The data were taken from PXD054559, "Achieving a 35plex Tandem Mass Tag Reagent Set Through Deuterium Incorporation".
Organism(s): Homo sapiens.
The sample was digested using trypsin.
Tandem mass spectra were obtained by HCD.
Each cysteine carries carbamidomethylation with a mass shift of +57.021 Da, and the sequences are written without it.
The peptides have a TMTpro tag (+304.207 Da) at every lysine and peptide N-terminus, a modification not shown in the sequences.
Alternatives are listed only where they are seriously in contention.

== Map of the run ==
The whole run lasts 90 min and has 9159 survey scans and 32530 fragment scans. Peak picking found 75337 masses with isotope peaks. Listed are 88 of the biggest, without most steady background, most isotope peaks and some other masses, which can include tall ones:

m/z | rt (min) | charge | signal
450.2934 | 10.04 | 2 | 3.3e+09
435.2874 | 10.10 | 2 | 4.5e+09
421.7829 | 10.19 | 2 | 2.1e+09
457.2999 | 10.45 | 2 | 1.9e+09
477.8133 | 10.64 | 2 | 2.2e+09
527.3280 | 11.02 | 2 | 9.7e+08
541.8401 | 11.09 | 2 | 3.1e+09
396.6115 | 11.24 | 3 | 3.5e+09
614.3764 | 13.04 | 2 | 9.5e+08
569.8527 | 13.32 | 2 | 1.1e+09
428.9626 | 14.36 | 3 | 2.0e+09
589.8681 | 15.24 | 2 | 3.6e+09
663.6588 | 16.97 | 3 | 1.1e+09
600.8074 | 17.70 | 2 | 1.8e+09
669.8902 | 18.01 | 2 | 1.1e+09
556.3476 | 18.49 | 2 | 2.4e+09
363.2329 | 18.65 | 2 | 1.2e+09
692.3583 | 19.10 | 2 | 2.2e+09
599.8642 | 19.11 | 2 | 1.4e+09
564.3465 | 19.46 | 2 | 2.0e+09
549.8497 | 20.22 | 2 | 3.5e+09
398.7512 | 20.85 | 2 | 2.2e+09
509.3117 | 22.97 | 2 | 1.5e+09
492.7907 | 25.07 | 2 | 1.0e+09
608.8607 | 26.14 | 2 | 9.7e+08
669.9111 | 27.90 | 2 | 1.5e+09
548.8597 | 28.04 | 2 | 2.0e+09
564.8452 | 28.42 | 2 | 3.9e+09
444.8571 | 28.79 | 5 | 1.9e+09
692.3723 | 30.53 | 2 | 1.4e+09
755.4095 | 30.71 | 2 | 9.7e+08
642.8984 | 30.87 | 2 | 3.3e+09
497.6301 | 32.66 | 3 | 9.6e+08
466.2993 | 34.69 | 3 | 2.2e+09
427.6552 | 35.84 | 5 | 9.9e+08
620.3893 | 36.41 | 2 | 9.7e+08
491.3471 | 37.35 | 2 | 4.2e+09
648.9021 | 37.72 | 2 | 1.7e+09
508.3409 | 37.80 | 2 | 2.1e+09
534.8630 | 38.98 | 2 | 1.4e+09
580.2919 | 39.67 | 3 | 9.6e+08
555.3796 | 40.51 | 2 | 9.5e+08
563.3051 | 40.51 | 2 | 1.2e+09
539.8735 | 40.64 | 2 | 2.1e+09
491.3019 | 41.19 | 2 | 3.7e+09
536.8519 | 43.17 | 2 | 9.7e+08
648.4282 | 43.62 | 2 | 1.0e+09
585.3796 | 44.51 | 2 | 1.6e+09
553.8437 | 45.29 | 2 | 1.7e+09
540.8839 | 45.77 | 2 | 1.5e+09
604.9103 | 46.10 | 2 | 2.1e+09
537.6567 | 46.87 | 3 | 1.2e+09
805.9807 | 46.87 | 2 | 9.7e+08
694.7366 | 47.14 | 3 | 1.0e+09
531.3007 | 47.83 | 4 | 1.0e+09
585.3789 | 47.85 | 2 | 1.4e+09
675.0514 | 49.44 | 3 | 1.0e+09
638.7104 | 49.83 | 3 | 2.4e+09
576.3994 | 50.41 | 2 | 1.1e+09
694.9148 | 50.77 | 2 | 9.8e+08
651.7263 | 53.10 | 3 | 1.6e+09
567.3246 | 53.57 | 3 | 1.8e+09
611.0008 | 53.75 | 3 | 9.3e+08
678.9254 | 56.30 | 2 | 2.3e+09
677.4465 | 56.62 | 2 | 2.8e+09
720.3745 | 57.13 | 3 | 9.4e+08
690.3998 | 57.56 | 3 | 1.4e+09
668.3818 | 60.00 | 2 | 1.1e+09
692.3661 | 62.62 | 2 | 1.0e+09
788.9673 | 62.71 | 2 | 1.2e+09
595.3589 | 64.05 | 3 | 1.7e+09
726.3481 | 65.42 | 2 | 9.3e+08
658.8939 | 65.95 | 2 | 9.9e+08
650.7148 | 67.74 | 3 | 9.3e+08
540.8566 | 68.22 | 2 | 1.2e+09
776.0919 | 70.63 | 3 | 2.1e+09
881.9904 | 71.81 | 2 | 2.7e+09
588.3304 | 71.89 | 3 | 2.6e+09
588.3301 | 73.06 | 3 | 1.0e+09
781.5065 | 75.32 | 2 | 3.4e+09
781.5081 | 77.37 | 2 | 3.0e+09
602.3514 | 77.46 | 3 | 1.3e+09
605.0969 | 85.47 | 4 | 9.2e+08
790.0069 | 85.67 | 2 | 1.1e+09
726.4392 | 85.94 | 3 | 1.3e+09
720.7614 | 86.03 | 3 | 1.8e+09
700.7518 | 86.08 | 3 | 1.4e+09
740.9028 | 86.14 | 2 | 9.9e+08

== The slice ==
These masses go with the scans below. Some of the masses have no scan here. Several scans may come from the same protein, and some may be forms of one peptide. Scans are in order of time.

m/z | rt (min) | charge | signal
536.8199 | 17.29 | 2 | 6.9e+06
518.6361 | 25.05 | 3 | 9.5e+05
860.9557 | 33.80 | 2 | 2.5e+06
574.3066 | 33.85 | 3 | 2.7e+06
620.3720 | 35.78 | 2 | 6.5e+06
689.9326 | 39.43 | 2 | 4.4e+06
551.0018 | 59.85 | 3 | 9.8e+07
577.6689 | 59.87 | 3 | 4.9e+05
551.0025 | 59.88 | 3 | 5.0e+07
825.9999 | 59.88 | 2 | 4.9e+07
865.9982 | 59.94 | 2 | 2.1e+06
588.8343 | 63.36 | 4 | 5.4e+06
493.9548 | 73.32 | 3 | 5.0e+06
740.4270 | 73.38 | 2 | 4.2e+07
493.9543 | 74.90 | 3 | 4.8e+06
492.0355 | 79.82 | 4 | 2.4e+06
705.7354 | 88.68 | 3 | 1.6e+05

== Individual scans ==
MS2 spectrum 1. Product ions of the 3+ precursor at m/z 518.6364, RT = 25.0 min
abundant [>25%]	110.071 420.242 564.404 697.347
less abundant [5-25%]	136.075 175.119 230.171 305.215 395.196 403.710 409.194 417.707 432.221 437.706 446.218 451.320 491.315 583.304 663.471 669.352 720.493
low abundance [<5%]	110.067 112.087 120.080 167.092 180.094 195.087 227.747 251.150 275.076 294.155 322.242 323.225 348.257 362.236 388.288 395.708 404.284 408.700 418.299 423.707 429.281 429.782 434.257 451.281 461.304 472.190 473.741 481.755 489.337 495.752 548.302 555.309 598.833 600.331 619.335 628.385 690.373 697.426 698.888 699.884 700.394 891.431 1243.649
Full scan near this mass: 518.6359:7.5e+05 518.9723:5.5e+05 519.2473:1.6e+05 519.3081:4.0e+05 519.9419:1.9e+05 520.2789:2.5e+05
Match: DYNHGVLK
Confidence in the match: 99%
Other candidates: n/a
Protein: Protein ARV1 (ARV1, Q9H2C2)
Ion assignments:
- imm. H, 110.071
- imm. Y, 136.075
- internal HG-CO, 167.092
- internal HG, 195.087
- internal HGV, 294.155
- tag ion, 305.215
- b(4)-H2O++, 408.700
- b(4)-NH3++, 409.194
- b(4)++, 417.707
- b(1), 420.242
- y(5)++, 429.281
- y(5)++ M+1, 429.782
- b(5)-NH3++, 437.706
- b(5)++, 446.218
- y(1), 451.320
- b(6)++, 495.752
- a(2), 555.309
- y(2), 564.404
- b(2), 583.304
- y(3), 663.471
- a(3), 669.352
- b(3), 697.347
- y(4), 720.493
- b(5), 891.431

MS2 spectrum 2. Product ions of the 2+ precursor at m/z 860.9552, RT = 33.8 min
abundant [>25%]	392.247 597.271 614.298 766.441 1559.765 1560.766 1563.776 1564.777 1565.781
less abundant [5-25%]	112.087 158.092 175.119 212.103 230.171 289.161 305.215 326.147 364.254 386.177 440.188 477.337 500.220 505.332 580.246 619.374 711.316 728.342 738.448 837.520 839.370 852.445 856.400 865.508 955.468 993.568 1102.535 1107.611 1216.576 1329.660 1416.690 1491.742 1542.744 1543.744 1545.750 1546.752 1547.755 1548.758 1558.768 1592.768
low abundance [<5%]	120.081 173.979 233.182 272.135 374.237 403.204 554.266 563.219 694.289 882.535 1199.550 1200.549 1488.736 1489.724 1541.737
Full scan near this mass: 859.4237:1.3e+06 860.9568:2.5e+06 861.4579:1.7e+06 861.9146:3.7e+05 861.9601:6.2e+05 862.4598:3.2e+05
Match: SINFVQNPNNNR
Confidence in the match: 99%
Other candidates: n/a
Protein: Tetratricopeptide repeat protein 1 (TTC1, Q99614)
Ion assignments:
- imm. R-NH3, 112.087
- imm. F, 120.081
- y(1)-NH3, 158.092
- y(1), 175.119
- internal NP, 212.103
- y(2)-NH3, 272.135
- y(2), 289.161
- tag ion, 305.215
- internal NPN, 326.147
- a(1), 364.254
- y(3)-NH3, 386.177
- b(1), 392.247
- y(3), 403.204
- internal NPNN, 440.188
- a(2), 477.337
- y(4)-NH3, 500.220
- b(2), 505.332
- y(5)-NH3, 597.271
- y(5), 614.298
- b(3), 619.374
- y(6)-NH3, 711.316
- y(6), 728.342
- a(4), 738.448
- b(4), 766.441
- y(7)-NH3, 839.370
- prec-NH3++, 852.445
- y(7), 856.400
- b(5), 865.508
- y(8), 955.468
- b(6), 993.568
- y(9), 1102.535
- b(7), 1107.611
- y(10)-NH3, 1199.550
- y(10)-NH3 M+1, 1200.549
- y(10), 1216.576
- y(11), 1329.660

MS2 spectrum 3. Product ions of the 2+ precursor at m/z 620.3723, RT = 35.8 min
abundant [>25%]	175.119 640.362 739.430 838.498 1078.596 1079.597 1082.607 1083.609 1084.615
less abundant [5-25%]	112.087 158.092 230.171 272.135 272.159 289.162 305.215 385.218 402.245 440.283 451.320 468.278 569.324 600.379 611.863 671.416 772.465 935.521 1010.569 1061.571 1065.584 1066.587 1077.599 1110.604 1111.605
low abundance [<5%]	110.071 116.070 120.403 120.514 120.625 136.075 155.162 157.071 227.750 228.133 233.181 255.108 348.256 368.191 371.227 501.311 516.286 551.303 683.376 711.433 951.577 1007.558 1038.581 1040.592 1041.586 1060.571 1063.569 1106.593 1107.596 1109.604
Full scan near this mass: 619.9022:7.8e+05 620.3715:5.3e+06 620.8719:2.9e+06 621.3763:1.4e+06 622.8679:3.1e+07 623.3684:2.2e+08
Match: YTAVVLNR
Confidence in the match: 99%
Other candidates: n/a
Protein: Endoribonuclease Dicer (DICER1, Q9UPY3)
Ion assignments:
- imm. R-NH3, 112.087
- imm. Y, 136.075
- y(1)-NH3, 158.092
- y(1), 175.119
- y(2)-NH3, 272.135
- internal TAV, 272.159
- y(2), 289.162
- tag ion, 305.215
- internal TAVV, 371.227
- y(3)-NH3, 385.218
- y(3), 402.245
- a(1), 440.283
- b(1), 468.278
- y(4), 501.311
- b(2), 569.324
- y(5), 600.379
- prec-NH3++, 611.863
- b(3), 640.362
- y(6), 671.416
- a(4), 711.433
- b(4), 739.430
- y(7), 772.465
- b(5), 838.498
- b(6), 951.577

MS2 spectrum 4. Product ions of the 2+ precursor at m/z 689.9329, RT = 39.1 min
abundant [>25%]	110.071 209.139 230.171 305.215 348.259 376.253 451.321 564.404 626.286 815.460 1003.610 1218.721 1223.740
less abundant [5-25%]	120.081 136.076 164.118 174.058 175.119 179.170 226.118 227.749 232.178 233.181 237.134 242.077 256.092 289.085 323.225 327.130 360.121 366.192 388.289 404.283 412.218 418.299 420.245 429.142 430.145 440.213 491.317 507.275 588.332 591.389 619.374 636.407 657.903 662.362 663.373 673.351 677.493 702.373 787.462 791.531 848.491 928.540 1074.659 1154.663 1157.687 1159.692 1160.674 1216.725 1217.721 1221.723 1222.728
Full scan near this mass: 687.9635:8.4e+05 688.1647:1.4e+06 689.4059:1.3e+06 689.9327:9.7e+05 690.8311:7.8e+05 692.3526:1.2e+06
Match: APDNIIK
Confidence in the match: 95%
Other candidates: n/a
Protein: GON-4-like protein (GON4L, Q3T8J9) (or a close relative)
Ion assignments:
- tag ion, 305.215
- internal PDN, 327.130
- a(1), 348.259
- b(1), 376.253
- internal PDNI, 440.213
- y(1), 451.321
- y(2), 564.404
- b(3), 588.332
- y(3), 677.493
- b(4), 702.373
- a(5), 787.462
- y(4), 791.531
- b(5), 815.460
- b(6), 928.540
- y(6), 1003.610

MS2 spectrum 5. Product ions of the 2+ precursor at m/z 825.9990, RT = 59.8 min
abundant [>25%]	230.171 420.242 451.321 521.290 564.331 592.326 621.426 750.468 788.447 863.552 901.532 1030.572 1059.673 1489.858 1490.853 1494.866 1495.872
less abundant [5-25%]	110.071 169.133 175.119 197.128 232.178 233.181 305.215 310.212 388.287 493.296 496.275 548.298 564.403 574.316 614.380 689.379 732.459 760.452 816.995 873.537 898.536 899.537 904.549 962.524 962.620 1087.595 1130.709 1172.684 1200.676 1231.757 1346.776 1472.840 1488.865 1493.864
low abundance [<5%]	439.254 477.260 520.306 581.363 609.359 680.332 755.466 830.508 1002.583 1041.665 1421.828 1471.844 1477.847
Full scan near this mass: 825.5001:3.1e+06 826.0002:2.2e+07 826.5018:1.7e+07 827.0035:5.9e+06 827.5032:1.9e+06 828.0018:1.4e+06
Match: DTAPVLEGLK
Confidence in the match: 99%
Other candidates: n/a
Protein: Mitochondrial proton/calcium exchanger protein (LETM1, O95202)
Ion assignments:
- internal PV-CO, 169.133
- internal PV, 197.128
- tag ion, 305.215
- internal PVL, 310.212
- b(1), 420.242
- internal PVLE, 439.254
- y(1), 451.321
- a(2), 493.296
- internal PVLEG, 496.275
- b(2), 521.290
- a(3), 564.331
- y(2), 564.403
- b(3)-H2O, 574.316
- b(3), 592.326
- internal PVLEGL, 609.359
- y(3), 621.426
- b(4), 689.379
- y(4)-H2O, 732.459
- y(4), 750.468
- a(5), 760.452
- b(5), 788.447
- prec-H2O++, 816.995
- y(5), 863.552
- a(6), 873.537
- b(6), 901.532
- y(6), 962.620
- a(7), 1002.583
- b(7), 1030.572
- y(7)-H2O, 1041.665
- y(7), 1059.673
- b(8), 1087.595
- y(8), 1130.709
- a(9), 1172.684
- b(9), 1200.676
- y(9), 1231.757

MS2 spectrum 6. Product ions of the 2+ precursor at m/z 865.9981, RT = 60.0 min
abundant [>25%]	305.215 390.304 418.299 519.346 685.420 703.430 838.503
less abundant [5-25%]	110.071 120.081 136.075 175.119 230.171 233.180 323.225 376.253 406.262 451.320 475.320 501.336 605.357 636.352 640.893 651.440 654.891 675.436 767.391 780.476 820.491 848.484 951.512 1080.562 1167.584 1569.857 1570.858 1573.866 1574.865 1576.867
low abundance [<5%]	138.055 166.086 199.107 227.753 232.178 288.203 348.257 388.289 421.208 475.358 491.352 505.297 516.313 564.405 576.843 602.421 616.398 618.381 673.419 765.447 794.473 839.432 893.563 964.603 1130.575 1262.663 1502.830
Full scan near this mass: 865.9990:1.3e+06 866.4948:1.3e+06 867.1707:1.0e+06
Match: TTEMALESLK
Confidence in the match: 90%
Other candidates: n/a
Protein: Centrosomal protein of 152 kDa (CEP152, O94986)
Ion assignments:
- tag ion, 305.215
- b(1), 406.262
- y(1), 451.320
- y(2), 564.405
- b(3), 636.352
- y(3), 651.440
- b(4), 767.391
- y(4), 780.476
- y(5), 893.563
- b(6), 951.512
- y(6), 964.603
- b(7), 1080.562
- b(8), 1167.584
- b(9)-H2O, 1262.663

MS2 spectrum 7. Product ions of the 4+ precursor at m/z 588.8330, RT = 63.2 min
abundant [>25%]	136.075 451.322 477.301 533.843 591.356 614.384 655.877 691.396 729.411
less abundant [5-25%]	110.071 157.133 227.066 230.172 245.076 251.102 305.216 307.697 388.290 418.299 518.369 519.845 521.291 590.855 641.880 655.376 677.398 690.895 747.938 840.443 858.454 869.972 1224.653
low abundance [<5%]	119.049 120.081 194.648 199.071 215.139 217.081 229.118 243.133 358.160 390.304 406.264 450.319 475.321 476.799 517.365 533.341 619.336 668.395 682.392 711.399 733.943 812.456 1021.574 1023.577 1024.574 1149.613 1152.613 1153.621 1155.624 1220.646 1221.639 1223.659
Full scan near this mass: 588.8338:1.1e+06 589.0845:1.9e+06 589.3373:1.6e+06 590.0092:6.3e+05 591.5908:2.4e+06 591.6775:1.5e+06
Match: TDKLDEALEDYK
Confidence in the match: 99%
Other candidates: n/a
Protein: Tetratricopeptide repeat protein 1 (TTC1, Q99614)
Ion assignments:
- imm. Y, 136.075
- internal LE-CO, 215.139
- internal DE-CO, 217.081
- internal DE-H2O, 227.066
- internal LD, 229.118
- internal LE, 243.133
- internal DE, 245.076
- tag ion, 305.216
- y(2)++, 307.697
- internal LDE, 358.160
- b(1), 406.264
- y(1), 451.322
- b(3)++, 477.301
- b(2), 521.291
- b(4)++, 533.843
- b(5)++, 591.356
- y(2), 614.384
- b(6)++, 655.877
- b(7)-H2O++, 682.392
- b(7)++, 691.396
- y(3)-H2O, 711.399
- y(3), 729.411
- b(8)++, 747.938
- b(9)++, 812.456
- y(4)-H2O, 840.443
- y(4), 858.454
- b(10)++, 869.972
- y(6)-H2O, 1024.574

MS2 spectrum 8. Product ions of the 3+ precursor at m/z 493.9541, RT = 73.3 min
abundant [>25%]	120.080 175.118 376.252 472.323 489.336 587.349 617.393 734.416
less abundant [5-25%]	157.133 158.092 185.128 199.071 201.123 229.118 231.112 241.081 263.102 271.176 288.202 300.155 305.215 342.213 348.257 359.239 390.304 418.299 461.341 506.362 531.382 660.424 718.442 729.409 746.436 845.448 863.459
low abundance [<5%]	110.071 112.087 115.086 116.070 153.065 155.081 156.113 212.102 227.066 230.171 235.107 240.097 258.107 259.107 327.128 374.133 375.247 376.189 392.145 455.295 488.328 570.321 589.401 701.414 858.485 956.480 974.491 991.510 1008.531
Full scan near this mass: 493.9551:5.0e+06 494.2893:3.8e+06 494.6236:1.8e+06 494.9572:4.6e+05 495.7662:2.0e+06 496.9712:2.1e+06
Match: ALQEFDLALR
Confidence in the match: 99%
Other candidates: n/a
Protein: Probable ATP-dependent RNA helicase DDX27 (DDX27, Q96GQ7)
Ion assignments:
- imm. R-NH3, 112.087
- imm. F, 120.080
- internal LA-CO, 157.133
- y(1)-NH3, 158.092
- y(1), 175.118
- internal LA, 185.128
- internal DL-CO, 201.123
- internal DL, 229.118
- internal FD-CO, 235.107
- internal QE-H2O, 240.097
- internal QE, 258.107
- internal FD, 263.102
- y(2)-NH3, 271.176
- y(2), 288.202
- internal DLA, 300.155
- tag ion, 305.215
- y(3)-NH3, 342.213
- a(1), 348.257
- y(3), 359.239
- internal EFD-H2O, 374.133
- internal FDL, 376.189
- b(1), 376.252
- internal EFD, 392.145
- y(4)-NH3, 455.295
- a(2), 461.341
- y(4), 472.323
- b(2), 489.336
- y(5)-NH3, 570.321
- y(5), 587.349
- a(3), 589.401
- b(3), 617.393
- a(4), 718.442
- b(4)-NH3, 729.409
- y(6), 734.416
- b(4), 746.436
- y(7)-H2O, 845.448
- y(7), 863.459
- y(8)-NH3, 974.491
- y(8), 991.510
- b(6), 1008.531

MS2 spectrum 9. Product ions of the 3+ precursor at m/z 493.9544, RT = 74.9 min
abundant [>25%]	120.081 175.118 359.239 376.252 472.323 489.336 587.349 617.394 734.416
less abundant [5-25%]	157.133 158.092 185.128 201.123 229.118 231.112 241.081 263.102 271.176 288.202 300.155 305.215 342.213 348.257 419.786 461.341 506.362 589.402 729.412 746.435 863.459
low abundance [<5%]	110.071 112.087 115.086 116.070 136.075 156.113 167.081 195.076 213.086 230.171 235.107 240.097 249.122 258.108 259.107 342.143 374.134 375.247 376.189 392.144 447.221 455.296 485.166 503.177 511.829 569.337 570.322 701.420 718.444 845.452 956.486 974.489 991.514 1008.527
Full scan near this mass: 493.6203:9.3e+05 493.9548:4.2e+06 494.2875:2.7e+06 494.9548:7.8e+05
The same precursor as scan 8, but 2 min later. Shared peaks include scan 8's y(1), y(2), y(3), y(4), y(5), y(6), y(7) and y(8).
Match: ALQEFDLALR
Confidence in the match: 99%
Other candidates: n/a
Protein: Probable ATP-dependent RNA helicase DDX27 (DDX27, Q96GQ7)
Ion assignments:
- imm. R-NH3, 112.087
- imm. F, 120.081
- internal LA-CO, 157.133
- y(1)-NH3, 158.092
- y(1), 175.118
- internal LA, 185.128
- internal DL-CO, 201.123
- internal DL, 229.118
- internal FD-CO, 235.107
- internal QE-H2O, 240.097
- internal QE, 258.108
- internal FD, 263.102
- y(2)-NH3, 271.176
- y(2), 288.202
- internal DLA, 300.155
- tag ion, 305.215
- y(3)-NH3, 342.213
- a(1), 348.257
- y(3), 359.239
- internal EFD-H2O, 374.134
- internal FDL, 376.189
- b(1), 376.252
- internal EFD, 392.144
- internal FDLA, 447.221
- y(4)-NH3, 455.296
- a(2), 461.341
- y(4), 472.323
- b(2), 489.336
- y(5)-H2O, 569.337
- y(5)-NH3, 570.322
- y(5), 587.349
- a(3), 589.402
- b(3), 617.394
- a(4), 718.444
- b(4)-NH3, 729.412
- y(6), 734.416
- b(4), 746.435
- y(7)-H2O, 845.452
- y(7), 863.459
- y(8)-NH3, 974.489
- y(8), 991.514
- b(6), 1008.527

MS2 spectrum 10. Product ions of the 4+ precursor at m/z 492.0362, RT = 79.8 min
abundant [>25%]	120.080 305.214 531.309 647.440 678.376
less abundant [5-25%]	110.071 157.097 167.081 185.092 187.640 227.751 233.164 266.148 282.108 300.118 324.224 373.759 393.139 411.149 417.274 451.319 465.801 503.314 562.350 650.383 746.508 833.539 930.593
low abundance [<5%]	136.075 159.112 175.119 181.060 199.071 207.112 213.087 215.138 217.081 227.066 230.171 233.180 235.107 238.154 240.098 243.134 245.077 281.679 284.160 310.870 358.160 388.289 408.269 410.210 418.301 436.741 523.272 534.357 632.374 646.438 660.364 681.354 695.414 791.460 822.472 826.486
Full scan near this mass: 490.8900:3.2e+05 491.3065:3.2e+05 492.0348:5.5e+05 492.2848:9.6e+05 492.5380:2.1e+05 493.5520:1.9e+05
Match: PEFLEDPSVLT(-h2o)K
Confidence in the match: 90%
Other candidates: n/a
Protein: Lamina-associated polypeptide 2, isoform alpha (TMPO, P42166)
Ion assignments:
- imm. F, 120.080
- internal PS-CO, 157.097
- internal PS-H2O, 167.081
- internal PS, 185.092
- internal DP, 213.087
- internal LE-CO, 215.138
- internal ED-CO, 217.081
- internal ED-H2O, 227.066
- internal LE, 243.134
- internal ED, 245.077
- internal PSV-H2O, 266.148
- internal DPS-H2O, 282.108
- internal PSV, 284.160
- internal DPS, 300.118
- tag ion, 305.214
- y(3)++, 324.224
- internal LED, 358.160
- y(4)++, 373.759
- y(5)-H2O++, 408.269
- y(5)++, 417.274
- y(1), 451.319
- y(6)++, 465.801
- a(2), 503.314
- b(2), 531.309
- y(2), 534.357
- y(3), 647.440
- a(3), 650.383
- b(3)-H2O, 660.364
- b(3), 678.376
- y(4), 746.508
- b(4), 791.460
- y(5), 833.539
- y(6), 930.593

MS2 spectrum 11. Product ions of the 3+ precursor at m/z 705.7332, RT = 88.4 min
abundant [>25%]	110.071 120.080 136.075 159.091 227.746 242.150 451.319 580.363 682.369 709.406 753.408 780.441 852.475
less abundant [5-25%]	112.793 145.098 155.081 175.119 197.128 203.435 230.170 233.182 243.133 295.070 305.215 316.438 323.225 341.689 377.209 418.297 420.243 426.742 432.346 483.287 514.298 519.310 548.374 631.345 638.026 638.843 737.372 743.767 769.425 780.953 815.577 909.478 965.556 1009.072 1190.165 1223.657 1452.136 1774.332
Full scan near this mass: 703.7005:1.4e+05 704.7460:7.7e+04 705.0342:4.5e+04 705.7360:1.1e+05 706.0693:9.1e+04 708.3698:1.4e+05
Match: DVYAVLQLEAEEK
Confidence in the match: 99%
Other candidates: n/a
Protein: Probable ATP-dependent RNA helicase DDX27 (DDX27, Q96GQ7)
Ion assignments:
- imm. Y, 136.075
- internal LQ, 242.150
- internal LE, 243.133
- tag ion, 305.215
- b(1), 420.243
- y(1), 451.319
- b(2), 519.310
- y(2), 580.363
- b(3), 682.369
- y(3), 709.406
- b(4), 753.408
- y(4), 780.441
- b(5), 852.475
- y(5), 909.478
- b(6), 965.556

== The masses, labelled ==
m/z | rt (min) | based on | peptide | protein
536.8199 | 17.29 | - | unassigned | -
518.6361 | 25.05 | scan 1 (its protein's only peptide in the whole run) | DYNHGVLK | ARV1 (rests on one peptide)
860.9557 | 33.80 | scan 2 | SINFVQNPNNNR | TTC1
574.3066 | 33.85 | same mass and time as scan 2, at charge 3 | SINFVQNPNNNR | TTC1
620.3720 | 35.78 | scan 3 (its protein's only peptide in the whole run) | YTAVVLNR | DICER1 (rests on one peptide)
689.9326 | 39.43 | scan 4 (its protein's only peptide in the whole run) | APDNIIK | GON4L (or a close relative) (rests on one peptide)
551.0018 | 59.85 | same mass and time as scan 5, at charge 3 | DTAPVLEGLK | LETM1
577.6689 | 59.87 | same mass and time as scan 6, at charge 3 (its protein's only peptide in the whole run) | TTEMALESLK | CEP152 (rests on one peptide)
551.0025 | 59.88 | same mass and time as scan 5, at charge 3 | DTAPVLEGLK | LETM1
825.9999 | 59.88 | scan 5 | DTAPVLEGLK | LETM1
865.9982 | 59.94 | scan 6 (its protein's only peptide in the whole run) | TTEMALESLK | CEP152 (rests on one peptide)
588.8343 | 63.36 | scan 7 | TDKLDEALEDYK | TTC1
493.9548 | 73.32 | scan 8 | ALQEFDLALR | DDX27
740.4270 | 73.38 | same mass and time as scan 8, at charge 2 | ALQEFDLALR | DDX27
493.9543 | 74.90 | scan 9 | ALQEFDLALR | DDX27
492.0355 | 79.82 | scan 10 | PEFLEDPSVLT(-h2o)K | TMPO
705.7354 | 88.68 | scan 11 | DVYAVLQLEAEEK | DDX27

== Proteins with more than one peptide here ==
- Scans 2 and 7: 2 peptides of Tetratricopeptide repeat protein 1 (TTC1, Q99614). These scans cover residues 202-213 and 281-292 of its 292 residues.
- Scans 8, 9 and 11: 2 peptides of Probable ATP-dependent RNA helicase DDX27 (DDX27, Q96GQ7). These scans cover residues 578-590 and 636-645 of its 765 residues.